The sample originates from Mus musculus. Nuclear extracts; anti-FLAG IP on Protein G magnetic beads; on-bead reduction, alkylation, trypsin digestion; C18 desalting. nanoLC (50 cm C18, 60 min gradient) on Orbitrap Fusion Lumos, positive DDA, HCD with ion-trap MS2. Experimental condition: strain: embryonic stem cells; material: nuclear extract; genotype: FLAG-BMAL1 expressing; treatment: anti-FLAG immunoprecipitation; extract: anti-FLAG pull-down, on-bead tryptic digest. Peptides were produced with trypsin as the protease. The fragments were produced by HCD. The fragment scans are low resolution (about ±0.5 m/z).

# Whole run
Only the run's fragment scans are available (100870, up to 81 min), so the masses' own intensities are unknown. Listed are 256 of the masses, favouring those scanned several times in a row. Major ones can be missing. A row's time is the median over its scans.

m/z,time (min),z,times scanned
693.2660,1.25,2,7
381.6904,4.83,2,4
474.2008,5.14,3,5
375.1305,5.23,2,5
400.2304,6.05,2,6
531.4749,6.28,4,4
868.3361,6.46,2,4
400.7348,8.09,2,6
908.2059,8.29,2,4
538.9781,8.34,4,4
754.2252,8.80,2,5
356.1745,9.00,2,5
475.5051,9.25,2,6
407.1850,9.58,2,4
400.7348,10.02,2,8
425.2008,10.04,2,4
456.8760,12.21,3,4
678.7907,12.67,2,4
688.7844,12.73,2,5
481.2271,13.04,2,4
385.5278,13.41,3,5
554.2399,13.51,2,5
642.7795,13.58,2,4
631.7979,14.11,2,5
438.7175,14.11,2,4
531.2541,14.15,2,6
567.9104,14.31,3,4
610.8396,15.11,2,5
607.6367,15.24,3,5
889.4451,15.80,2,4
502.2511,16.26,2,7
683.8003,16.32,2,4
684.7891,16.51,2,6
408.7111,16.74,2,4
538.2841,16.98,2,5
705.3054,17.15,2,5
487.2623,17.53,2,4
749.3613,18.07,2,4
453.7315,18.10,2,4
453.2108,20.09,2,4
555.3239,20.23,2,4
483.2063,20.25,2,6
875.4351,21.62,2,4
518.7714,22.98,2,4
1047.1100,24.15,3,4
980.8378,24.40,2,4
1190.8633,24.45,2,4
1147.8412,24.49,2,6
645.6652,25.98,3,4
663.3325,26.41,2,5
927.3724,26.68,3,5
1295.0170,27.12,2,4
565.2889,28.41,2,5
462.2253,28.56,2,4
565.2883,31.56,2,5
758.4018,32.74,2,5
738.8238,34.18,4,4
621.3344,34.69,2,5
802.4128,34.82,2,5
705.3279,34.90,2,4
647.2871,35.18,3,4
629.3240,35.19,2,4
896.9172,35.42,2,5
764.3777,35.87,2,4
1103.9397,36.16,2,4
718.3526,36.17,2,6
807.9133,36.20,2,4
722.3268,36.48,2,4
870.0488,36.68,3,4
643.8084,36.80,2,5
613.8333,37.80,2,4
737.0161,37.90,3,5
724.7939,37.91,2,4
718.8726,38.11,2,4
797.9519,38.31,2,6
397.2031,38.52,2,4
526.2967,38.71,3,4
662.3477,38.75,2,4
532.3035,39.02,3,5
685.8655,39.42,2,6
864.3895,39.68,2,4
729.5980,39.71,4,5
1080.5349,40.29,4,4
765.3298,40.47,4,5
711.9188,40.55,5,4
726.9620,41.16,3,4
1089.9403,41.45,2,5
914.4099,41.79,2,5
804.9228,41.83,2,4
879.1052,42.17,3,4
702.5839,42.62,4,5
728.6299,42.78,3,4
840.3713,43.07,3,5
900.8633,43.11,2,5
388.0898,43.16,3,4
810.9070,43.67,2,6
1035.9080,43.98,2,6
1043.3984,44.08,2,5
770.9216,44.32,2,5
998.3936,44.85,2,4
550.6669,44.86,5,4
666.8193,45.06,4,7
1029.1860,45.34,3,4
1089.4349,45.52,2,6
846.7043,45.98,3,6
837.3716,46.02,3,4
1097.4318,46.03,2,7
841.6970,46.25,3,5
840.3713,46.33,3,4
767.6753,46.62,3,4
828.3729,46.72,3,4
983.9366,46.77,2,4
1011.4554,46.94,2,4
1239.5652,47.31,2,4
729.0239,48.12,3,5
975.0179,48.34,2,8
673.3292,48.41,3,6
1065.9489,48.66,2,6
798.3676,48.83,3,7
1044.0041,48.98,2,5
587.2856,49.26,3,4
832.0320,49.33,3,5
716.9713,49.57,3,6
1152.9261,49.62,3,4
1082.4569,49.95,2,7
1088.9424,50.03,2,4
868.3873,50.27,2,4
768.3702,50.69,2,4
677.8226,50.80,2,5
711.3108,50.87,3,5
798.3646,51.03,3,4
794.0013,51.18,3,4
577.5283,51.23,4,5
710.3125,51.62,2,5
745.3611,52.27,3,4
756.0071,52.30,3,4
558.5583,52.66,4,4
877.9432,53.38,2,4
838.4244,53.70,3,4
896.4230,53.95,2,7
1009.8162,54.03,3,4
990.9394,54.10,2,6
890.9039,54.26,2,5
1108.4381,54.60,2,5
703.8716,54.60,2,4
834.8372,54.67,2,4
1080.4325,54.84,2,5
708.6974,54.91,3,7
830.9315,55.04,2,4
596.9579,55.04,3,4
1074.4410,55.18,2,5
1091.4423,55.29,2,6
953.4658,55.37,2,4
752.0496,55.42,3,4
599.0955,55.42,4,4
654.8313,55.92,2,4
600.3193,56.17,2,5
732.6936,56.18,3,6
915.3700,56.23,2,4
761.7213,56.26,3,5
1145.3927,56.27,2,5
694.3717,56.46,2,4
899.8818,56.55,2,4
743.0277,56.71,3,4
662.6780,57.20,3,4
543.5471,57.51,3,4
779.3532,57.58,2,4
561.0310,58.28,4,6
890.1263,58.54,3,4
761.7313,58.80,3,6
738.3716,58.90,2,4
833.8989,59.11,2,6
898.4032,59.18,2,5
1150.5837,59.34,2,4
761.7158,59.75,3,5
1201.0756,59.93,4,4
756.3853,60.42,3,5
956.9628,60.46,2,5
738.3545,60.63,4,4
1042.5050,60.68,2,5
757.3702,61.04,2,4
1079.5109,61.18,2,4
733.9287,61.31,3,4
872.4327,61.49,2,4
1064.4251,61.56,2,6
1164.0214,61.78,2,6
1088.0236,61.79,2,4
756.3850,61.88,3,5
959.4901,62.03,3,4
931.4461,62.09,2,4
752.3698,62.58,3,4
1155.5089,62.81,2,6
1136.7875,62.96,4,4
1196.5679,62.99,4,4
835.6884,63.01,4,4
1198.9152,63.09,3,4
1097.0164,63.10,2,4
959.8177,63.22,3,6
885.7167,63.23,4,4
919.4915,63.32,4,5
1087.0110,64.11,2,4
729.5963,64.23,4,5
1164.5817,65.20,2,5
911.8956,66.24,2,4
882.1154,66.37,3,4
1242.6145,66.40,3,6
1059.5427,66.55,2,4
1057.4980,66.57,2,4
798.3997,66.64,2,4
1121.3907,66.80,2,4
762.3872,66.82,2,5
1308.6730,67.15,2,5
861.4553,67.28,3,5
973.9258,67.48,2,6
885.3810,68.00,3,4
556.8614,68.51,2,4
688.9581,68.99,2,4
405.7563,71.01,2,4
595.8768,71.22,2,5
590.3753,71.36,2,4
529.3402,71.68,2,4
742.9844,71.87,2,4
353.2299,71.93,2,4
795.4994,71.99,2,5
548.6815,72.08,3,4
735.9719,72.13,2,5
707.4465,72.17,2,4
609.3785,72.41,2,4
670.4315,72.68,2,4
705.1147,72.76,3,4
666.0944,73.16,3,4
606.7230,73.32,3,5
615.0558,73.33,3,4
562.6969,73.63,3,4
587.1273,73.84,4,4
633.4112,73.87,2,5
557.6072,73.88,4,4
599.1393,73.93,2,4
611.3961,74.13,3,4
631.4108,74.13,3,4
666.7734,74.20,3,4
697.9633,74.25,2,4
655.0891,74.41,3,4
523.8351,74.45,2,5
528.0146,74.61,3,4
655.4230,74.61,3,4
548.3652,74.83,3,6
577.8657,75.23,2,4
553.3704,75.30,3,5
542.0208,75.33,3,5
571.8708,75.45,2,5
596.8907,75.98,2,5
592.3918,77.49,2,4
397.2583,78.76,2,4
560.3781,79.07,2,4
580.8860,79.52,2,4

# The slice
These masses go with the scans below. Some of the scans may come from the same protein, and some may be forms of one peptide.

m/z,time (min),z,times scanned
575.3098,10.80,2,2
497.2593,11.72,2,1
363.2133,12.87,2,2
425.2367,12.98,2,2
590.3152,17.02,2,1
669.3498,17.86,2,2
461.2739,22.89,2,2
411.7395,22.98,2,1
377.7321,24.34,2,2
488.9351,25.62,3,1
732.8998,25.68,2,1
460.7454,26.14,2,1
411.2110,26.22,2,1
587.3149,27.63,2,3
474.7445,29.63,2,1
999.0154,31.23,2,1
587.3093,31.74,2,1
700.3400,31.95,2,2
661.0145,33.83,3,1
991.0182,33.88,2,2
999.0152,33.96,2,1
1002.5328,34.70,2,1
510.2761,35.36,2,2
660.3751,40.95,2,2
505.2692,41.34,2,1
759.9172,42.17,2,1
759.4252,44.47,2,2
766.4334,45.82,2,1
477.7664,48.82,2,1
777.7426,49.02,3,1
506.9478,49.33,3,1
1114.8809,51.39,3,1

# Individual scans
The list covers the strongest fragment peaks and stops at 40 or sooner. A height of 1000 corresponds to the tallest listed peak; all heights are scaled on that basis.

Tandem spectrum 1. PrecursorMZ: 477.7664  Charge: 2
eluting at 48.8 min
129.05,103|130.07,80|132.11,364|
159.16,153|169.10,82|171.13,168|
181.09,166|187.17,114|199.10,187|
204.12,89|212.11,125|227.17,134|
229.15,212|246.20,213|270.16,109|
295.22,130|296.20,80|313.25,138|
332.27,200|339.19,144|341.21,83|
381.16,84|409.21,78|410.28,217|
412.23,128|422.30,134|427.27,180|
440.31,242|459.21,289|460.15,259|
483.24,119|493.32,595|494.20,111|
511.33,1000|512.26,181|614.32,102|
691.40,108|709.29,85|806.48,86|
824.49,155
Shortlist:
1. TPAGLAPTNL, probability 0.99
Protein: Serine/arginine repetitive matrix protein 2 (Srrm2, Q8BTI8)
Fragment matches:
- 132.11: y_1
- 246.20: y_2
- 199.10: b_2
- 270.16: b_3
- 440.31: b_5
- 511.33: b_6
- 709.29: b_8
- 229.15: y_2-NH3
- 427.27: y_4-NH3
- 181.09: b_2-H2O
- 422.30: b_5-H2O
- 493.32: b_6-H2O
- 691.40: b_8-H2O
- 806.48: b_9-NH3
- 171.13: a_2
- 494.20: b_6-H2O M+1
- 512.26: b_6 M+1

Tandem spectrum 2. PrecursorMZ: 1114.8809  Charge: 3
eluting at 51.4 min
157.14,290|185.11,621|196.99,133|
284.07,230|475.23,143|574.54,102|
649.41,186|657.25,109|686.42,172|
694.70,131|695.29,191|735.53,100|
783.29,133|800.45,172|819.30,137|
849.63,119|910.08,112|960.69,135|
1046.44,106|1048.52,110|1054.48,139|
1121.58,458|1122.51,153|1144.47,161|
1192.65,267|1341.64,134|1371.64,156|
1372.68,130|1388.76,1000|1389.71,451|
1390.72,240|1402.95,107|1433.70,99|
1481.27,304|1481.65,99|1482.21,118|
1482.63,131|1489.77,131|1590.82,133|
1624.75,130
Shortlist:
1. SPVPSAFSDQSRS(ph)VVQTTPVAGSQSLSSGTVAK, probability 0.30
2. SPVPSAFSDQS(ph)RSVVQTTPVAGSQSLSSGTVAK, probability 0.25
3. SPVPSAFS(ph)DQSRSVVQTTPVAGSQSLSSGTVAK, probability 0.20
Positional isomers that this scan does not fully resolve.
Protein: Serine/arginine repetitive matrix protein 2 (Srrm2, Q8BTI8), if the peptide is right
Fragment matches for the first candidate:
- 475.23: y_5
- 649.41: y_7
- 849.63: y_9
- 1121.58: y_12
- 1192.65: y_13
- 1388.76: y_15
- 1489.77: y_16
- 1590.82: y_17
- 819.30: y_24³⁺
- 1402.95: y_27²⁺
- 1481.65: y_29²⁺
- 185.11: b_2
- 284.07: b_3
- 686.42: b_7
- 1624.75: b_15
- 1371.64: y_15-NH3
- 157.14: a_2
- 1122.51: y_12 M+1
- 1372.68: y_15-NH3 M+1
- 1389.71: y_15 M+1

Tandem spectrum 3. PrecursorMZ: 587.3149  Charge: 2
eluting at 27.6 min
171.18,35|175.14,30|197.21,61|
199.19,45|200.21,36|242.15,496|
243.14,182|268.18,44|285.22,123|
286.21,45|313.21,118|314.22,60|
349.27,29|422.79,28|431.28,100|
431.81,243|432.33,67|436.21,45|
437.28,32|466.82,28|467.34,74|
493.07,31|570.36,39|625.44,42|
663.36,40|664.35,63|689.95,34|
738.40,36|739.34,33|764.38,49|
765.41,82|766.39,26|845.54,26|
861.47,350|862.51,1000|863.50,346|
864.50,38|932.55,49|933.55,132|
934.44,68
Shortlist:
1. AGLAPTNLSSSR, probability 0.99
Protein: Serine/arginine repetitive matrix protein 2 (Srrm2, Q8BTI8)
Fragment matches:
- 175.14: y_1
- 349.27: y_3
- 436.21: y_4
- 663.36: y_6
- 764.38: y_7
- 861.47: y_8
- 431.28: y_8²⁺
- 932.55: y_9
- 466.82: y_9²⁺
- 242.15: b_3
- 313.21: b_4
- 625.44: b_7
- 738.40: b_8
- 285.22: a_4

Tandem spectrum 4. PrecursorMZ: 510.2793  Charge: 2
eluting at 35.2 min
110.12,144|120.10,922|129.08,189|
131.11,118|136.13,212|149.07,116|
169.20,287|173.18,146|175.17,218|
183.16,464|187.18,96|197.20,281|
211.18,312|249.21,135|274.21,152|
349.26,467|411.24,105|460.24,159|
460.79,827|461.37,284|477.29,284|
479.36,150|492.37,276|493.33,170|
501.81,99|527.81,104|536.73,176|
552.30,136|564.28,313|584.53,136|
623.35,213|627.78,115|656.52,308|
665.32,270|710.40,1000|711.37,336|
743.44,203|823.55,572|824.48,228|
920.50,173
Shortlist:
1. VPLSAYDRV, probability 0.99
Protein: Serine/arginine repetitive matrix protein 2 (Srrm2, Q8BTI8)
Fragment matches:
- 274.21: y_2
- 552.30: y_4
- 623.35: y_5
- 710.40: y_6
- 823.55: y_7
- 920.50: y_8
- 460.79: y_8²⁺
- 197.20: b_2
- 169.20: a_2
- 136.13: imm Y
- 711.37: y_6 M+1
- 824.48: y_7 M+1

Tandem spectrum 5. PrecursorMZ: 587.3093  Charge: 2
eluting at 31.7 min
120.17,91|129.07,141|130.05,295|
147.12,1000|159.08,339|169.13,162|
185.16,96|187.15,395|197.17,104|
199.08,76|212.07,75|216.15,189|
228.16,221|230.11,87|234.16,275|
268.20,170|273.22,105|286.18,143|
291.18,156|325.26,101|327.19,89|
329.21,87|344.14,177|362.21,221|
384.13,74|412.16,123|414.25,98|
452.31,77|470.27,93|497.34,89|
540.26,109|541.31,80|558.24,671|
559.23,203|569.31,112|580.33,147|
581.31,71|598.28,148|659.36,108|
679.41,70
Shortlist:
1. SVVQTTPVAGSQ, probability 0.99
Protein: Serine/arginine repetitive matrix protein 2 (Srrm2, Q8BTI8)
Fragment matches:
- 147.12: y_1
- 234.16: y_2
- 291.18: y_3
- 362.21: y_4
- 558.24: y_6
- 659.36: y_7
- 187.15: b_2
- 286.18: b_3
- 414.25: b_4
- 129.07: y_1-H2O
- 130.05: y_1-NH3
- 216.15: y_2-H2O
- 169.13: b_2-H2O
- 268.20: b_3-H2O
- 497.34: b_5-H2O
- 598.28: b_6-H2O
- 159.08: a_2
- 559.23: y_6 M+1

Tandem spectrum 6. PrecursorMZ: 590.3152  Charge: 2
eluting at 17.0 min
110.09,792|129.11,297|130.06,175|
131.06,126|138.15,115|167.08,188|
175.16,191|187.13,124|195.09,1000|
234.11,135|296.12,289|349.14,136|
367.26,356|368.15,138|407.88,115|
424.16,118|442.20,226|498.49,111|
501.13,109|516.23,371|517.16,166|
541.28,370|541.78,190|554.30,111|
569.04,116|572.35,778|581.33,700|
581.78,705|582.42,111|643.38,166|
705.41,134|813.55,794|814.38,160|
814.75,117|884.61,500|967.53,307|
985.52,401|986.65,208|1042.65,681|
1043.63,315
Shortlist:
1. HGTAPVNIAGSR, probability 0.90
Protein: Serine/arginine repetitive matrix protein 2 (Srrm2, Q8BTI8)
Fragment matches:
- 175.16: y_1
- 813.55: y_8
- 884.61: y_9
- 985.52: y_10
- 1042.65: y_11
- 195.09: b_2
- 296.12: b_3
- 367.26: b_4
- 349.14: b_4-H2O
- 167.08: a_2
- 581.78: precursor-H2O²⁺
- 814.38: y_8 M+1
- 986.65: y_10 M+1
- 1043.63: y_11 M+1

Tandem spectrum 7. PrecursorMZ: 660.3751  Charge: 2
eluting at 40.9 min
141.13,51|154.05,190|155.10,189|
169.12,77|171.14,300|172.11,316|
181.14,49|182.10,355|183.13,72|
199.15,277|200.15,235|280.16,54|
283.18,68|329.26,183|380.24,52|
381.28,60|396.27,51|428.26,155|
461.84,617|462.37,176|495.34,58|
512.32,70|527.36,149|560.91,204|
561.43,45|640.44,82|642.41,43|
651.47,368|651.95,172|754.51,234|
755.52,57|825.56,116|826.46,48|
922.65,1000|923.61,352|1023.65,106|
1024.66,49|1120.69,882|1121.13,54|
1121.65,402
Shortlist:
1. QAPTPANLVVGPR, probability 0.99
Protein: Serine/arginine repetitive matrix protein 2 (Srrm2, Q8BTI8)
Fragment matches:
- 329.26: y_3
- 428.26: y_4
- 527.36: y_5
- 640.44: y_6
- 754.51: y_7
- 825.56: y_8
- 922.65: y_9
- 461.84: y_9²⁺
- 1023.65: y_10
- 512.32: y_10²⁺
- 1120.69: y_11
- 560.91: y_11²⁺
- 200.15: b_2
- 495.34: b_5
- 182.10: b_2-H2O
- 280.16: b_3-NH3
- 380.24: b_4-H2O
- 381.28: b_4-NH3
- 172.11: a_2
- 651.47: precursor-H2O²⁺
- 755.52: y_7 M+1
- 826.46: y_8 M+1
- 923.61: y_9 M+1
- 1024.66: y_10 M+1

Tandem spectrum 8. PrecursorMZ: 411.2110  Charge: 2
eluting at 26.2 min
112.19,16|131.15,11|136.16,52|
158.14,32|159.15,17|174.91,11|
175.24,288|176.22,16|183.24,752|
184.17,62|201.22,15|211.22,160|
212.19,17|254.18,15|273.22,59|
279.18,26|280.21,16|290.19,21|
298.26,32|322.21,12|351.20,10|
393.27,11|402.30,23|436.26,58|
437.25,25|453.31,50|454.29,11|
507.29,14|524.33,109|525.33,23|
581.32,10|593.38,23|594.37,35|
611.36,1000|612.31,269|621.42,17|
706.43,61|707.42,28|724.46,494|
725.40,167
Shortlist:
1. PLSAYDR, probability 0.99
Protein: Serine/arginine repetitive matrix protein 2 (Srrm2, Q8BTI8)
Fragment matches:
- 175.24: y_1
- 290.19: y_2
- 453.31: y_3
- 524.33: y_4
- 611.36: y_5
- 724.46: y_6
- 211.22: b_2
- 298.26: b_3
- 158.14: y_1-NH3
- 273.22: y_2-NH3
- 436.26: y_3-NH3
- 593.38: y_5-H2O
- 594.37: y_5-NH3
- 706.43: y_6-H2O
- 183.24: a_2
- 402.30: precursor-H2O²⁺
- 136.16: imm Y
- 454.29: y_3 M+1
- 525.33: y_4 M+1
- 612.31: y_5 M+1
- 725.40: y_6 M+1

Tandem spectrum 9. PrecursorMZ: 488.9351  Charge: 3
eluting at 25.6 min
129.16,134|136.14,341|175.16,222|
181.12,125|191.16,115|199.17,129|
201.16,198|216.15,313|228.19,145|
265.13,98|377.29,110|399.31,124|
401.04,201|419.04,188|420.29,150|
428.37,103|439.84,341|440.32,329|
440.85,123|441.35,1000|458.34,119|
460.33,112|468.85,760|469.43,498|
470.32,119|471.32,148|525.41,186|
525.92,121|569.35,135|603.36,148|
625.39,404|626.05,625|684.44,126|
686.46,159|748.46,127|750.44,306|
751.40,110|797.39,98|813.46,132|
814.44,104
Shortlist:
1. SQSLLPPAQDRPR, probability 0.99
Protein: Serine/arginine repetitive matrix protein 2 (Srrm2, Q8BTI8)
Fragment matches:
- 175.16: y_1
- 428.37: y_3
- 468.85: y_8²⁺
- 625.39: y_11²⁺
- 216.15: b_2
- 199.17: b_2-NH3
- 399.31: b_4-NH3
- 525.41: y_9²⁺ or y_4-H2O

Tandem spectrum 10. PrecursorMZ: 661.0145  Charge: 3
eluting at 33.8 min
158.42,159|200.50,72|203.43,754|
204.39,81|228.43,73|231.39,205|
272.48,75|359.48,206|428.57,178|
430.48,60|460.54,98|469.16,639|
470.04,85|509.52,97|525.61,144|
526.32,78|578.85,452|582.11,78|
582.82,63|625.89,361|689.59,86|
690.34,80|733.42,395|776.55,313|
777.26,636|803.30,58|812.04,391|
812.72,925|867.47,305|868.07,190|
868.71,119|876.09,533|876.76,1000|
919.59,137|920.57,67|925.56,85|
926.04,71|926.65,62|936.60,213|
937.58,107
Shortlist:
1. MVQASSQSLLPPAQDRPR, probability 0.99
Protein: Serine/arginine repetitive matrix protein 2 (Srrm2, Q8BTI8)
Fragment matches:
- 428.57: y_3
- 936.60: y_8
- 469.16: y_8²⁺
- 582.11: y_10²⁺
- 689.59: y_12²⁺
- 776.55: y_14²⁺
- 812.04: y_15²⁺
- 876.09: y_16²⁺
- 925.56: y_17²⁺
- 231.39: b_2
- 359.48: b_3
- 430.48: b_4
- 158.42: y_1-NH3
- 919.59: y_8-NH3
- 803.30: y_15-H2O²⁺
- 203.43: a_2
- 525.61: y_9²⁺ or y_4-H2O
- 920.57: y_8-NH3 M+1
- 937.58: y_8 M+1

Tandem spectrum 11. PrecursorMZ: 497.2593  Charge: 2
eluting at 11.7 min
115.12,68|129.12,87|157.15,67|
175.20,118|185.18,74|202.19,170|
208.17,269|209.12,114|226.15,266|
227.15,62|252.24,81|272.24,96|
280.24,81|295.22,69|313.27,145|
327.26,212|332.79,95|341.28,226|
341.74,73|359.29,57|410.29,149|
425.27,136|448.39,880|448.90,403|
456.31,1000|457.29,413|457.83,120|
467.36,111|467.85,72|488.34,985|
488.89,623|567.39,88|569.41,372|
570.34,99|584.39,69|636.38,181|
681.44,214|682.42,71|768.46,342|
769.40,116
Shortlist:
1. QPSPQPSPR, probability 0.99
Protein: Serine/arginine repetitive matrix protein 2 (Srrm2, Q8BTI8)
Fragment matches:
- 175.20: y_1
- 272.24: y_2
- 359.29: y_3
- 456.31: y_4
- 584.39: y_5
- 681.44: y_6
- 768.46: y_7
- 226.15: b_2
- 313.27: b_3
- 410.29: b_4
- 157.15: y_1-H2O
- 567.39: y_5-NH3
- 208.17: b_2-H2O
- 295.22: b_3-H2O
- 341.28: y_3-H2O or y_6²⁺
- 488.34: precursor-H2O²⁺
- 457.29: y_4 M+1
- 682.42: y_6 M+1
- 769.40: y_7 M+1

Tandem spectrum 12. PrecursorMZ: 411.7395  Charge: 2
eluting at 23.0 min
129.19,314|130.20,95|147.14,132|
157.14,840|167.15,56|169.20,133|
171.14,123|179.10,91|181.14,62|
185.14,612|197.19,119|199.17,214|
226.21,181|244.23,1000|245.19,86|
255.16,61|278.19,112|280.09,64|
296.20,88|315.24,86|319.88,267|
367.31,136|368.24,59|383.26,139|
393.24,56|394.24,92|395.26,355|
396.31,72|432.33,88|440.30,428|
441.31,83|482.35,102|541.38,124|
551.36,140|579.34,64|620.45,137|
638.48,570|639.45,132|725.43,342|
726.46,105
Shortlist:
1. PSPTPVPK, probability 0.99
Protein: Serine/arginine repetitive matrix protein 2 (Srrm2, Q8BTI8)
Fragment matches:
- 147.14: y_1
- 244.23: y_2
- 440.30: y_4
- 541.38: y_5
- 638.48: y_6
- 319.88: y_6²⁺
- 725.43: y_7
- 185.14: b_2
- 383.26: b_4
- 579.34: b_6
- 129.19: y_1-H2O
- 226.21: y_2-H2O
- 620.45: y_6-H2O
- 167.15: b_2-H2O
- 157.14: a_2
- 551.36: a_6
- 441.31: y_4 M+1
- 639.45: y_6 M+1
- 726.46: y_7 M+1

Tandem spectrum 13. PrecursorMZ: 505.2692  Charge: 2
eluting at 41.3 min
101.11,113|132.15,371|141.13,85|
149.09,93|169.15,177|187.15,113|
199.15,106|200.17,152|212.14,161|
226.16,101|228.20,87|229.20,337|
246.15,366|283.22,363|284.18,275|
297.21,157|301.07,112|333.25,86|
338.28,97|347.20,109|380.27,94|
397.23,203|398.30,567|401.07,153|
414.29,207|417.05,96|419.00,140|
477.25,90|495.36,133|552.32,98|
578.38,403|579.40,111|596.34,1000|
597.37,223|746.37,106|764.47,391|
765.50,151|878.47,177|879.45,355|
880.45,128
Shortlist:
1. TPQAPTPANL, probability 0.98
Protein: Serine/arginine repetitive matrix protein 2 (Srrm2, Q8BTI8)
Fragment matches:
- 132.15: y_1
- 246.15: y_2
- 414.29: y_4
- 199.15: b_2
- 398.30: b_4
- 495.36: b_5
- 596.34: b_6
- 764.47: b_8
- 878.47: b_9
- 228.20: y_2-H2O
- 229.20: y_2-NH3
- 397.23: y_4-NH3
- 380.27: b_4-H2O
- 477.25: b_5-H2O
- 578.38: b_6-H2O
- 746.37: b_8-H2O
- 579.40: b_6-H2O M+1
- 597.37: b_6 M+1
- 765.50: b_8 M+1

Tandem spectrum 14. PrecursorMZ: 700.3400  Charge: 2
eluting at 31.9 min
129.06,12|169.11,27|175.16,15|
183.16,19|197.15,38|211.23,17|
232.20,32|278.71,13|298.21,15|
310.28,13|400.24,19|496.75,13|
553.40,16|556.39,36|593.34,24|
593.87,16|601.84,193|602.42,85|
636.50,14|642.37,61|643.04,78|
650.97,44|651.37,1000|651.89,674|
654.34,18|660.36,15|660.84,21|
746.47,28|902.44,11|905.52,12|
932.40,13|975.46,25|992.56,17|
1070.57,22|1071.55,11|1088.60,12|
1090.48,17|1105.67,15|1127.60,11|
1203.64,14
Compared with scan 4, this peptide measures about 380.12 Da heavier. Shared peaks include scan 4's b_2. Shifted by that mass, divided by the ion's charge: that scan's y_2 to 654.34 (y_5 here), y_8²⁺ to 650.97 (y_11²⁺ here).
Shortlist:
1. VPLSAYDRVS(ph)GR, probability 0.95
Protein: Serine/arginine repetitive matrix protein 2 (Srrm2, Q8BTI8)
Fragment matches:
- 175.16: y_1
- 232.20: y_2
- 654.34: y_5
- 602.42: y_10²⁺
- 650.97: y_11²⁺
- 197.15: b_2
- 746.47: b_7
- 400.24: y_4-H3PO4
- 556.39: y_5-H3PO4
- 905.52: y_8-H3PO4
- 992.56: y_9-H3PO4
- 1105.67: y_10-H3PO4
- 593.34: y_10-H2O²⁺
- 601.84: y_11-H3PO4²⁺
- 1070.57: b_10-H3PO4
- 1127.60: b_11-H3PO4
- 169.11: a_2
- 651.37: precursor-H3PO4²⁺
- 1071.55: b_10-H3PO4 M+1

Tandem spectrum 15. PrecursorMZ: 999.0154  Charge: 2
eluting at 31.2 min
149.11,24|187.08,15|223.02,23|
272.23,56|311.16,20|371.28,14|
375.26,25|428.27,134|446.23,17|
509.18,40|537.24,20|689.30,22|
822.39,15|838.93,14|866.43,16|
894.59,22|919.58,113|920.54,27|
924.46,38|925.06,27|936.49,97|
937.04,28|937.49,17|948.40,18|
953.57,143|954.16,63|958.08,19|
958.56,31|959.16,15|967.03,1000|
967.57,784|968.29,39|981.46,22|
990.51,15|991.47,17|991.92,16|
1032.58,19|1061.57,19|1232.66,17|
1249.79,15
Against scan 10, this peptide measures about 15.99 Da heavier. The peaks in common include scan 10's y_8 and y_12²⁺. Moved by the same mass: that scan's b_3 to 375.26, b_4 to 446.23.
Shortlist:
1. M(ox)VQASSQSLLPPAQDRPR, probability 0.90
Protein: Serine/arginine repetitive matrix protein 2 (Srrm2, Q8BTI8)
Fragment matches:
- 272.23: y_2
- 936.49: y_8
- 689.30: y_12²⁺
- 375.26: b_3
- 446.23: b_4
- 1061.57: b_10
- 919.58: y_8-NH3
- 428.27: y_3 or b_4-H2O

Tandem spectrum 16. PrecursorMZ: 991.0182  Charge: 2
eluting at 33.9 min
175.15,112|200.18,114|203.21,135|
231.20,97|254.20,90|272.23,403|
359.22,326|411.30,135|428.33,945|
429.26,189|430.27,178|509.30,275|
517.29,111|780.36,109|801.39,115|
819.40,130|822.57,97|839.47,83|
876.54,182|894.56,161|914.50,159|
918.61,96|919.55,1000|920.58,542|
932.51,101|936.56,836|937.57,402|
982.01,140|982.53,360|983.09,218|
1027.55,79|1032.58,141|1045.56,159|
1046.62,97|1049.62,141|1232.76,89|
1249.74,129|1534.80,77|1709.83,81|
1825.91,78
Same neutral mass as scan 10, in a different charge state and at about the same time. Recurring here: that scan's b_2, b_3, b_4, y_3 and y_8.
Shortlist:
1. MVQASSQSLLPPAQDRPR, probability 0.99
Protein: Serine/arginine repetitive matrix protein 2 (Srrm2, Q8BTI8)
Fragment matches:
- 175.15: y_1
- 272.23: y_2
- 428.33: y_3
- 839.47: y_7
- 936.56: y_8
- 1049.62: y_9
- 1249.74: y_11
- 231.20: b_2
- 359.22: b_3
- 430.27: b_4
- 517.29: b_5
- 819.40: b_8
- 932.51: b_9
- 1045.56: b_10
- 1709.83: b_16
- 254.20: y_2-H2O
- 411.30: y_3-NH3
- 918.61: y_8-H2O
- 919.55: y_8-NH3
- 1032.58: y_9-NH3
- 1232.76: y_11-NH3
- 1534.80: y_14-NH3
- 801.39: b_8-H2O
- 914.50: b_9-H2O
- 1027.55: b_10-H2O
- 203.21: a_2
- 982.01: precursor-H2O²⁺
- 429.26: y_3 M+1
- 920.58: y_8-NH3 M+1
- 937.57: y_8 M+1
- 1046.62: b_10 M+1

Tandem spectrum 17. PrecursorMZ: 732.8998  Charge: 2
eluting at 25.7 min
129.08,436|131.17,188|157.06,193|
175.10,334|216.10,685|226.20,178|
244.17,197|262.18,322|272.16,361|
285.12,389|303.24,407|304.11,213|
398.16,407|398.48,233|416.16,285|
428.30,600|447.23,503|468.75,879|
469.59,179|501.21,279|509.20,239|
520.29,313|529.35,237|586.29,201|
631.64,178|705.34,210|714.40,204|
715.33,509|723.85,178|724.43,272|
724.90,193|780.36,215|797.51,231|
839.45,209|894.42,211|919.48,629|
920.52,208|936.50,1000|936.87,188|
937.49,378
The same neutral mass as scan 9, in a different charge state and at about the same time. The peaks in common include scan 9's b_2, y_1, y_3 and y_8²⁺.
Shortlist:
1. SQSLLPPAQDRPR, probability 0.99
Protein: Serine/arginine repetitive matrix protein 2 (Srrm2, Q8BTI8)
Fragment matches:
- 175.10: y_1
- 272.16: y_2
- 428.30: y_3
- 839.45: y_7
- 936.50: y_8
- 468.75: y_8²⁺
- 216.10: b_2
- 303.24: b_3
- 416.16: b_4
- 529.35: b_5
- 157.06: y_1-H2O
- 285.12: b_3-H2O
- 398.16: b_4-H2O
- 705.34: b_7-H2O
- 501.21: a_5
- 723.85: precursor-H2O²⁺

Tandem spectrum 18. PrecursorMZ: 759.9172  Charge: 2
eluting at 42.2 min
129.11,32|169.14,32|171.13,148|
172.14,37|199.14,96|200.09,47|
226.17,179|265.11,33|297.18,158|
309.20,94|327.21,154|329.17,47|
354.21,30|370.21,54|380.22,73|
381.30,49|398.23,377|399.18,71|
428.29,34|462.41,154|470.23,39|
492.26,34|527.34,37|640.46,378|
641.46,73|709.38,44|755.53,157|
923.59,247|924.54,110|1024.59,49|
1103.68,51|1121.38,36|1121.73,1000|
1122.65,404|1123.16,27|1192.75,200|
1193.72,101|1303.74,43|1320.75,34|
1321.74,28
Compared with scan 7, the neutral mass is about 199.08 Da heavier. Shared peaks include that scan's y_3, y_4, y_5 and y_6. Moved by the same mass: scan 7's y_8 to 1024.59 (y_10 here), y_9 to 1121.73 (y_11 here).
Shortlist:
1. TPQAPTPAN(deam)LVVGPR, probability 0.98
Protein: Serine/arginine repetitive matrix protein 2 (Srrm2, Q8BTI8)
Fragment matches:
- 329.17: y_3
- 428.29: y_4
- 527.34: y_5
- 640.46: y_6
- 755.53: y_7
- 923.59: y_9
- 462.41: y_9²⁺
- 1024.59: y_10
- 1121.73: y_11
- 1192.75: y_12
- 1320.75: y_13
- 709.38: y_14²⁺
- 199.14: b_2
- 327.21: b_3
- 398.23: b_4
- 1103.68: y_11-H2O
- 1303.74: y_13-NH3
- 309.20: b_3-H2O
- 380.22: b_4-H2O
- 171.13: a_2
- 370.21: a_4
- 399.18: b_4 M+1
- 641.46: y_6 M+1
- 924.54: y_9 M+1
- 1122.65: y_11 M+1
- 1193.72: y_12 M+1
- 1321.74: y_13 M+1

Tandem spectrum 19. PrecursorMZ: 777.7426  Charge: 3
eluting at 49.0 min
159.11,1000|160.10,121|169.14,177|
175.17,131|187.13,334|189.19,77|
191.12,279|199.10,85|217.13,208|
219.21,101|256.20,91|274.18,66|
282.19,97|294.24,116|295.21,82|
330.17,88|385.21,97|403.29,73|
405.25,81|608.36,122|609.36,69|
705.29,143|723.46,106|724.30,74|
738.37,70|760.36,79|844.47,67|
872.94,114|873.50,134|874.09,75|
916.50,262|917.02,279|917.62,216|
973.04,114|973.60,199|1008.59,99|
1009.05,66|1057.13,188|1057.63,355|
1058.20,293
Shortlist:
1. M(ox)APALSGANLTSPR(me2)VPLSAYDR, probability 0.30
Protein: Serine/arginine repetitive matrix protein 2 (Srrm2, Q8BTI8), if the peptide is right
Fragment matches:
- 175.17: y_1
- 844.47: y_15²⁺
- 872.94: y_16²⁺
- 916.50: y_17²⁺
- 973.04: y_18²⁺
- 1008.59: y_19²⁺
- 1057.13: y_20²⁺
- 705.29: y_20³⁺
- 219.21: b_2
- 294.24: b_6²⁺
- 191.12: a_2

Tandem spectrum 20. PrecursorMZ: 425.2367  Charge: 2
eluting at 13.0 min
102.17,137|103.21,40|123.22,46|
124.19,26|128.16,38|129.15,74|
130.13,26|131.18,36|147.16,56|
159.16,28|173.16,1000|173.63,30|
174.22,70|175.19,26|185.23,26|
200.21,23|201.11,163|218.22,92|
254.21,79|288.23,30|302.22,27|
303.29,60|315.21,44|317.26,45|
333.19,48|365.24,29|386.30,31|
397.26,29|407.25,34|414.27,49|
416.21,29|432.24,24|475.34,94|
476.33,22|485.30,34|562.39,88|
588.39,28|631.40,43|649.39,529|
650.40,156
Shortlist:
1. SLSSGTVAK, probability 0.99
Protein: Serine/arginine repetitive matrix protein 2 (Srrm2, Q8BTI8)
Fragment matches:
- 147.16: y_1
- 218.22: y_2
- 317.26: y_3
- 475.34: y_5
- 562.39: y_6
- 649.39: y_7
- 201.11: b_2
- 288.23: b_3
- 432.24: b_5
- 129.15: y_1-H2O
- 200.21: y_2-H2O
- 631.40: y_7-H2O
- 414.27: b_5-H2O
- 173.16: a_2
- 476.33: y_5 M+1
- 650.40: y_7 M+1

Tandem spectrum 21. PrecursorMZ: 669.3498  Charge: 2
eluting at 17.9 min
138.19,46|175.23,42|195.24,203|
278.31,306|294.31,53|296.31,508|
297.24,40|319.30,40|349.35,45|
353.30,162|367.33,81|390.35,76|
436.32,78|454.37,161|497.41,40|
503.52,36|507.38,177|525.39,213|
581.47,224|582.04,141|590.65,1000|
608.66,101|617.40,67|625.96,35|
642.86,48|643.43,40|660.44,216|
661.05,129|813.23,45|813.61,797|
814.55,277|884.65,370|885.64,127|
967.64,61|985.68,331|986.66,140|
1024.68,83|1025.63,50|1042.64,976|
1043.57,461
Relative to scan 6, this peptide measures about 158.07 Da heavier. Shared peaks include scan 6's y_1, y_8, y_9, y_10 and y_11. Shifted by that mass: that scan's b_2 to 353.30 (b_4 here), b_3 to 454.37 (b_5 here), b_4 to 525.39 (b_6 here).
Shortlist:
1. SAHGTAPVNIAGSR, probability 0.99
Protein: Serine/arginine repetitive matrix protein 2 (Srrm2, Q8BTI8)
Fragment matches:
- 175.23: y_1
- 319.30: y_3
- 390.35: y_4
- 503.52: y_5
- 617.40: y_6
- 813.61: y_8
- 884.65: y_9
- 985.68: y_10
- 1042.64: y_11
- 590.65: y_12²⁺
- 625.96: y_13²⁺
- 296.31: b_3
- 353.30: b_4
- 454.37: b_5
- 525.39: b_6
- 967.64: y_10-H2O
- 1024.68: y_11-H2O
- 581.47: y_12-H2O²⁺
- 278.31: b_3-H2O
- 436.32: b_5-H2O
- 507.38: b_6-H2O
- 497.41: a_6
- 660.44: precursor-H2O²⁺
- 814.55: y_8 M+1
- 885.64: y_9 M+1
- 986.66: y_10 M+1
- 1043.57: y_11 M+1

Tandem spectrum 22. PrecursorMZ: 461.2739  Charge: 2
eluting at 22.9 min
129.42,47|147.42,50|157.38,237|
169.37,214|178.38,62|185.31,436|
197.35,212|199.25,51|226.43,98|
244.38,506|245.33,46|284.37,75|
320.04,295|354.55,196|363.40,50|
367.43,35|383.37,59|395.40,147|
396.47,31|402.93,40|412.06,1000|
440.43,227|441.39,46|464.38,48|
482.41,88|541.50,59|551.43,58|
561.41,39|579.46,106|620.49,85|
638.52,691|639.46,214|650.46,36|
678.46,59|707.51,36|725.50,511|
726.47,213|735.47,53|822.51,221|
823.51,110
Compared with scan 12, the neutral mass is about 99.07 Da heavier. Recurring here: that scan's y_1, y_2, y_4, y_5, y_6, y_6²⁺ and y_7. Shifted by that mass: scan 12's b_2 to 284.37 (b_3 here), b_4 to 482.41 (b_5 here), b_6 to 678.46 (b_7 here).
Shortlist:
1. VPSPTPVPK, probability 0.99
Protein: Serine/arginine repetitive matrix protein 2 (Srrm2, Q8BTI8)
Fragment matches:
- 147.42: y_1
- 244.38: y_2
- 440.43: y_4
- 541.50: y_5
- 638.52: y_6
- 320.04: y_6²⁺
- 725.50: y_7
- 822.51: y_8
- 412.06: y_8²⁺
- 197.35: b_2
- 284.37: b_3
- 482.41: b_5
- 579.46: b_6
- 678.46: b_7
- 226.43: y_2-H2O
- 620.49: y_6-H2O
- 707.51: y_7-H2O
- 354.55: y_7-H2O²⁺
- 464.38: b_5-H2O
- 561.41: b_6-H2O
- 169.37: a_2
- 551.43: a_6
- 650.46: a_7
- 441.39: y_4 M+1
- 639.46: y_6 M+1
- 726.47: y_7 M+1
- 823.51: y_8 M+1

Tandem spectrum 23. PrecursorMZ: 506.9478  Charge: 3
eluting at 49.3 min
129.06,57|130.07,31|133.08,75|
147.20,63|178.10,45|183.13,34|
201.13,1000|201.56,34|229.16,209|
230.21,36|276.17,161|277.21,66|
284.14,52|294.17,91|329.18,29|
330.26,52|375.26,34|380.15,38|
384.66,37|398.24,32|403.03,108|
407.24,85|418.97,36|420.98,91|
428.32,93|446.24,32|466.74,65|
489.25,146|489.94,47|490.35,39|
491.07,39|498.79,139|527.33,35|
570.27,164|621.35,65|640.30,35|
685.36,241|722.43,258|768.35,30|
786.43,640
Same neutral mass as scan 18, in a different charge state, but 7 min later. Recurring here: scan 18's b_4, y_3, y_4, y_5 and y_6.
Shortlist:
1. TPQAPTPAN(deam)LVVGPR, probability 0.55
Protein: Serine/arginine repetitive matrix protein 2 (Srrm2, Q8BTI8), if the peptide is right
Fragment matches:
- 329.18: y_3
- 428.32: y_4
- 527.33: y_5
- 640.30: y_6
- 398.24: b_4
- 380.15: b_4-H2O

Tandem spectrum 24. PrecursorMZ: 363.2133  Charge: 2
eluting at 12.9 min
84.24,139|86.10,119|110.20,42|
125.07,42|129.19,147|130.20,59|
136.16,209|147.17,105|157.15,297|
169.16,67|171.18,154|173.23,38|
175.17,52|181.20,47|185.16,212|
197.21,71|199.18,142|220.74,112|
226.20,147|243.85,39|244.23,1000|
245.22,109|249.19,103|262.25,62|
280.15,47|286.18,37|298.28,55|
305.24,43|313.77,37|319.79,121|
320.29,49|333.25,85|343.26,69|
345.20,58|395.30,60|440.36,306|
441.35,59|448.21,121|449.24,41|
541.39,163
Relative to scan 12, this peptide measures about 97.05 Da lighter. The peaks in common include that scan's y_1, y_2, y_4, y_5 and y_6²⁺. Shifted by that mass: that scan's b_4 to 286.18 (b_3 here).
Shortlist:
1. SPTPVPK, probability 0.99
Protein: Serine/arginine repetitive matrix protein 2 (Srrm2, Q8BTI8)
Fragment matches:
- 147.17: y_1
- 244.23: y_2
- 343.26: y_3
- 440.36: y_4
- 220.74: y_4²⁺
- 541.39: y_5
- 319.79: y_6²⁺
- 185.16: b_2
- 286.18: b_3
- 129.19: y_1-H2O
- 226.20: y_2-H2O
- 157.15: a_2
- 441.35: y_4 M+1

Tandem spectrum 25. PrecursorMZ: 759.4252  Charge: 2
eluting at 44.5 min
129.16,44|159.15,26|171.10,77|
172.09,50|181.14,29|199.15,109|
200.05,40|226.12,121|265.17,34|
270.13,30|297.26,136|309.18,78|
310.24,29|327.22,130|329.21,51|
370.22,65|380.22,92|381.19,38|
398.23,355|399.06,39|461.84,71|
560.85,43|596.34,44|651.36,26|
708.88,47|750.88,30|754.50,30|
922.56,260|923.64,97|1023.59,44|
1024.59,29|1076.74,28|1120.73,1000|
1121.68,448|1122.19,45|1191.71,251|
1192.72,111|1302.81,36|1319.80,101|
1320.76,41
Relative to scan 18, this peptide measures about 0.98 Da lighter. Recurring here: that scan's b_2, b_3, b_4, y_3 and y_14²⁺.
Shortlist:
1. TPQAPTPANLVVGPR, probability 0.99
Protein: Serine/arginine repetitive matrix protein 2 (Srrm2, Q8BTI8)
Fragment matches:
- 329.21: y_3
- 754.50: y_7
- 922.56: y_9
- 461.84: y_9²⁺
- 1023.59: y_10
- 1120.73: y_11
- 560.85: y_11²⁺
- 1191.71: y_12
- 1319.80: y_13
- 708.88: y_14²⁺
- 199.15: b_2
- 327.22: b_3
- 398.23: b_4
- 596.34: b_6
- 1302.81: y_13-NH3
- 651.36: y_13-H2O²⁺
- 181.14: b_2-H2O
- 309.18: b_3-H2O
- 380.22: b_4-H2O
- 171.10: a_2
- 370.22: a_4
- 399.06: b_4 M+1
- 923.64: y_9 M+1
- 1024.59: y_10 M+1
- 1121.68: y_11 M+1
- 1192.72: y_12 M+1
- 1320.76: y_13 M+1

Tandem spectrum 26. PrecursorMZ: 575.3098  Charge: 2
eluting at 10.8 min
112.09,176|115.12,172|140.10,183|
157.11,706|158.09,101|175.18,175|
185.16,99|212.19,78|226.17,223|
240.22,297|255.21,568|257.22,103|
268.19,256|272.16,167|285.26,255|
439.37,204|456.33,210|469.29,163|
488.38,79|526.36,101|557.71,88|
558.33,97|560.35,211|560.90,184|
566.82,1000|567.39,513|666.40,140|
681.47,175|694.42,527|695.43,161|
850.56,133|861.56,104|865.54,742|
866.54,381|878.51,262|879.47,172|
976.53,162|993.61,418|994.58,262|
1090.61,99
Relative to scan 11, this peptide measures about 156.10 Da heavier. Recurring here: that scan's y_1, y_2, y_4 and y_6. Shifted by that mass: scan 11's b_3 to 469.29 (b_4 here).
Shortlist:
1. RQPSPQPSPR, probability 0.99
Protein: Serine/arginine repetitive matrix protein 2 (Srrm2, Q8BTI8)
Fragment matches:
- 175.18: y_1
- 272.16: y_2
- 456.33: y_4
- 681.47: y_6
- 865.54: y_8
- 993.61: y_9
- 285.26: b_2
- 469.29: b_4
- 694.42: b_6
- 878.51: b_8
- 157.11: y_1-H2O
- 255.21: y_2-NH3
- 439.37: y_4-NH3
- 976.53: y_9-NH3
- 268.19: b_2-NH3
- 861.56: b_8-NH3
- 257.22: a_2
- 666.40: a_6
- 850.56: a_8
- 695.43: b_6 M+1
- 866.54: y_8 M+1
- 879.47: b_8 M+1
- 994.58: y_9 M+1

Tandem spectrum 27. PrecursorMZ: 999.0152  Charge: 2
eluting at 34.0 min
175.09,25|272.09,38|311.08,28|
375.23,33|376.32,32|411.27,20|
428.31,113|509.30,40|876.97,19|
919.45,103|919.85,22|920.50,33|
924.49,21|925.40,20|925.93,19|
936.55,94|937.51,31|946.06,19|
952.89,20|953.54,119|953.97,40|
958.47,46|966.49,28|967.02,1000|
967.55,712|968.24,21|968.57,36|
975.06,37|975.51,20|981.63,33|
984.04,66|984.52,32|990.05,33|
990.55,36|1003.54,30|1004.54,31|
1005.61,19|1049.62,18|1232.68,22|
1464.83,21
The same precursor as scan 15, but 3 min later. The peaks in common include scan 15's b_3, y_2 and y_8.
Shortlist:
1. M(ox)VQASSQSLLPPAQDRPR, probability 0.90
Protein: Serine/arginine repetitive matrix protein 2 (Srrm2, Q8BTI8)
Fragment matches:
- 175.09: y_1
- 272.09: y_2
- 428.31: y_3
- 936.55: y_8
- 1049.62: y_9
- 1464.83: y_13
- 375.23: b_3
- 411.27: y_3-NH3
- 919.45: y_8-NH3
- 1232.68: y_11-NH3
- 990.05: precursor-H2O²⁺
- 937.51: y_8 M+1

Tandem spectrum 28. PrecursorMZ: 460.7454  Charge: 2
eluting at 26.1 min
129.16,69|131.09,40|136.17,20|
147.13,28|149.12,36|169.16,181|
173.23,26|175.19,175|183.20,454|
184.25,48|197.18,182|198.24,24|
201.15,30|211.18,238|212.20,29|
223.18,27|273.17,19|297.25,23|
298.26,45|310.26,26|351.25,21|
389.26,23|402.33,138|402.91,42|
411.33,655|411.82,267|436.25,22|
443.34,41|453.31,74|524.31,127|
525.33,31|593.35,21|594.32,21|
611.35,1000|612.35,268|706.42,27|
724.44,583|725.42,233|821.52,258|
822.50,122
Compared with scan 4, this peptide measures about 99.07 Da lighter. Recurring here: scan 4's b_2. Shifted by that mass: that scan's y_2 to 175.19 (y_1 here), y_4 to 453.31 (y_3 here), y_5 to 524.31 (y_4 here), y_6 to 611.35 (y_5 here), y_7 to 724.44 (y_6 here).
Shortlist:
1. VPLSAYDR, probability 0.99
Protein: Serine/arginine repetitive matrix protein 2 (Srrm2, Q8BTI8)
Fragment matches:
- 175.19: y_1
- 453.31: y_3
- 524.31: y_4
- 611.35: y_5
- 724.44: y_6
- 821.52: y_7
- 411.33: y_7²⁺
- 197.18: b_2
- 310.26: b_3
- 273.17: y_2-NH3
- 436.25: y_3-NH3
- 593.35: y_5-H2O
- 594.32: y_5-NH3
- 706.42: y_6-H2O
- 402.33: y_7-H2O²⁺
- 169.16: a_2
- 136.17: imm Y
- 525.33: y_4 M+1
- 612.35: y_5 M+1
- 725.42: y_6 M+1
- 822.50: y_7 M+1

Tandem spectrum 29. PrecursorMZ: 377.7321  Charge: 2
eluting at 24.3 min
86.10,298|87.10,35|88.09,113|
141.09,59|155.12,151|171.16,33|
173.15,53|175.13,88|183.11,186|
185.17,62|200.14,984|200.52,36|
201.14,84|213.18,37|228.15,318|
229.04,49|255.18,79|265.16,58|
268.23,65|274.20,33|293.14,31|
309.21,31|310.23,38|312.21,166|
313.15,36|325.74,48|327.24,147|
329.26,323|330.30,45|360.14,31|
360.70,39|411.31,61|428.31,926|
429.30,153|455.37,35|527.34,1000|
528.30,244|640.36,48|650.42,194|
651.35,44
Against scan 7, the neutral mass is about 565.29 Da lighter. Recurring here: scan 7's y_3, y_4, y_5 and y_6.
Shortlist:
1. NLVVGPR, probability 0.99
Protein: Serine/arginine repetitive matrix protein 2 (Srrm2, Q8BTI8)
Fragment matches:
- 175.13: y_1
- 329.26: y_3
- 428.31: y_4
- 527.34: y_5
- 640.36: y_6
- 228.15: b_2
- 327.24: b_3
- 255.18: y_2-NH3
- 312.21: y_3-NH3
- 411.31: y_4-NH3
- 309.21: b_3-H2O
- 310.23: b_3-NH3
- 200.14: a_2
- 455.37: a_5
- 86.10: imm L/I
- 429.30: y_4 M+1
- 528.30: y_5 M+1

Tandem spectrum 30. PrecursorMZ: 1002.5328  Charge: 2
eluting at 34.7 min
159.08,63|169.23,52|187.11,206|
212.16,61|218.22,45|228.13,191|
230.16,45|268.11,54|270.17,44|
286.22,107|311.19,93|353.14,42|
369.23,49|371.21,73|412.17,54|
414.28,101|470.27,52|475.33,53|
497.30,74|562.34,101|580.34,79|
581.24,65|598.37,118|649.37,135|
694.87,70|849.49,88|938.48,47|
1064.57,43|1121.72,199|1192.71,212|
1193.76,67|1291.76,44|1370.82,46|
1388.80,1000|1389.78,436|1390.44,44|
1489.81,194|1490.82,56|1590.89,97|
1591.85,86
Against scan 5, this peptide measures about 830.45 Da heavier. Recurring here: scan 5's b_2, b_3 and b_4. Shifted by that mass: scan 5's y_2 to 1064.57 (y_11 here), y_3 to 1121.72 (y_12 here), y_4 to 1192.71 (y_13 here), y_6 to 1388.80 (y_15 here), y_7 to 1489.81 (y_16 here).
Shortlist:
1. SVVQTTPVAGSQSLSSGTVAK, probability 0.99
Protein: Serine/arginine repetitive matrix protein 2 (Srrm2, Q8BTI8)
Fragment matches:
- 218.22: y_2
- 475.33: y_5
- 562.34: y_6
- 649.37: y_7
- 849.49: y_9
- 1064.57: y_11
- 1121.72: y_12
- 1192.71: y_13
- 1291.76: y_14
- 1388.80: y_15
- 694.87: y_15²⁺
- 1489.81: y_16
- 1590.89: y_17
- 187.11: b_2
- 286.22: b_3
- 414.28: b_4
- 1370.82: y_15-H2O
- 169.23: b_2-H2O
- 268.11: b_3-H2O
- 497.30: b_5-H2O
- 598.37: b_6-H2O
- 159.08: a_2
- 1193.76: y_13 M+1
- 1389.78: y_15 M+1
- 1490.82: y_16 M+1
- 1591.85: y_17 M+1

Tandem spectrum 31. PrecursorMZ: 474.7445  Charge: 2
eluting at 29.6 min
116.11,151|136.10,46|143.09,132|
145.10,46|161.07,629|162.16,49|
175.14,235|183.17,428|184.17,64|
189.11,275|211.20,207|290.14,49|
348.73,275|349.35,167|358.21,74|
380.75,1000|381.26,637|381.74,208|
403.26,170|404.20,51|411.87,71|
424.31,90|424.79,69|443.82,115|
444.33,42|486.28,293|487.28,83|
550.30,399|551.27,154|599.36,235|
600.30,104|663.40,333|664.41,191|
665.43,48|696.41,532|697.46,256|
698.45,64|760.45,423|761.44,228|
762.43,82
Shortlist:
1. TSPLM(ox)LDR, probability 0.99
Protein: Serine/arginine repetitive matrix protein 2 (Srrm2, Q8BTI8)
Fragment matches:
- 175.14: y_1
- 290.14: y_2
- 403.26: y_3
- 550.30: y_4
- 663.40: y_5
- 760.45: y_6
- 380.75: y_6²⁺
- 424.31: y_7²⁺
- 189.11: b_2
- 161.07: a_2
- 404.20: y_3 M+1
- 551.27: y_4 M+1
- 664.41: y_5 M+1
- 761.44: y_6 M+1

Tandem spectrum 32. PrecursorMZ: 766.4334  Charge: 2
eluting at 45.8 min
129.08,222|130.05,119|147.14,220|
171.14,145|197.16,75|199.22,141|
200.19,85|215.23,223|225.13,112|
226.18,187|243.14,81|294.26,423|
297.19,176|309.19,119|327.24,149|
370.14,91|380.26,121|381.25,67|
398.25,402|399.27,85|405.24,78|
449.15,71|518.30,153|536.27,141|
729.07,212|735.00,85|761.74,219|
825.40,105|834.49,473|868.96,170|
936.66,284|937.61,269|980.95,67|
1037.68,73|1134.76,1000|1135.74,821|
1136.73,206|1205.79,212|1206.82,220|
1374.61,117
Shortlist:
1. TPQAPTPANLVVGPR(me), probability 0.35
Protein: Serine/arginine repetitive matrix protein 2 (Srrm2, Q8BTI8), if the peptide is right
Fragment matches:
- 936.66: y_9
- 1037.68: y_10
- 1134.76: y_11
- 1205.79: y_12
- 199.22: b_2
- 327.24: b_3
- 398.25: b_4
- 309.19: b_3-H2O
- 380.26: b_4-H2O
- 171.14: a_2 or y_1-H2O
- 399.27: b_4 M+1
- 1135.74: y_11 M+1

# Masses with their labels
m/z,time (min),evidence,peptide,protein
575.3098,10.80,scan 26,RQPSPQPSPR,Srrm2
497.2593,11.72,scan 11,QPSPQPSPR,Srrm2
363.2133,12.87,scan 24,SPTPVPK,Srrm2
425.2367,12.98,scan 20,SLSSGTVAK,Srrm2
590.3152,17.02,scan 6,HGTAPVNIAGSR,Srrm2
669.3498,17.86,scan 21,SAHGTAPVNIAGSR,Srrm2
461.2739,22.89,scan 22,VPSPTPVPK,Srrm2
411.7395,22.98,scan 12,PSPTPVPK,Srrm2
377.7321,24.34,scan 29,NLVVGPR,Srrm2
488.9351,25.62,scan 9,SQSLLPPAQDRPR,Srrm2
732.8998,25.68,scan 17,SQSLLPPAQDRPR,Srrm2
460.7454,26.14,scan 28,VPLSAYDR,Srrm2
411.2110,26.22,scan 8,PLSAYDR,Srrm2
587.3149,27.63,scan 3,AGLAPTNLSSSR,Srrm2
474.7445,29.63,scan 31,TSPLM(ox)LDR,Srrm2
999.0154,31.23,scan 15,M(ox)VQASSQSLLPPAQDRPR,Srrm2
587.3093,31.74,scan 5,SVVQTTPVAGSQ,Srrm2
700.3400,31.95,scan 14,VPLSAYDRVS(ph)GR,Srrm2
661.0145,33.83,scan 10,MVQASSQSLLPPAQDRPR,Srrm2
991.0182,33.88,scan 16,MVQASSQSLLPPAQDRPR,Srrm2
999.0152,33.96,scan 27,M(ox)VQASSQSLLPPAQDRPR,Srrm2
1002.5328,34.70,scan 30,SVVQTTPVAGSQSLSSGTVAK,Srrm2
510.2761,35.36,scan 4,VPLSAYDRV,Srrm2
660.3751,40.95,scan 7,QAPTPANLVVGPR,Srrm2
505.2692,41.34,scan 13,TPQAPTPANL,Srrm2
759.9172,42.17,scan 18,TPQAPTPAN(deam)LVVGPR,Srrm2
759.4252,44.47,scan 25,TPQAPTPANLVVGPR,Srrm2
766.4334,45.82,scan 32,TPQAPTPANLVVGPR(me) (only a guess),"Srrm2, if the peptide is right"
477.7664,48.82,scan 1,TPAGLAPTNL,Srrm2
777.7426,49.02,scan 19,M(ox)APALSGANLTSPR(me2)VPLSAYDR (only a guess),"Srrm2, if the peptide is right"
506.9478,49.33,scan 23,TPQAPTPAN(deam)LVVGPR (uncertain),"Srrm2, if the peptide is right"
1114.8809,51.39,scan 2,SPVPSAFSDQSRS(ph)VVQTTPVAGSQSLSSGTVAK (only a guess),"Srrm2, if the peptide is right"

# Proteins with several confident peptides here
- Scans 1, 3, 4, 5, 6, 7, 8, 9, 10, 11, 12, 13, 14, 15, 16, 17, 18, 20, 21, 22, 24, 25, 26, 27, 28, 29, 30 and 31: 23 peptides of Serine/arginine repetitive matrix protein 2 (Srrm2, Q8BTI8). These scans cover residues 2281-2323, 2338-2357, 2386-2403, 2416-2436, 2533-2541 and 2653-2662 of its 2703 residues. Scans 2, 19, 23 and 32 may belong here too.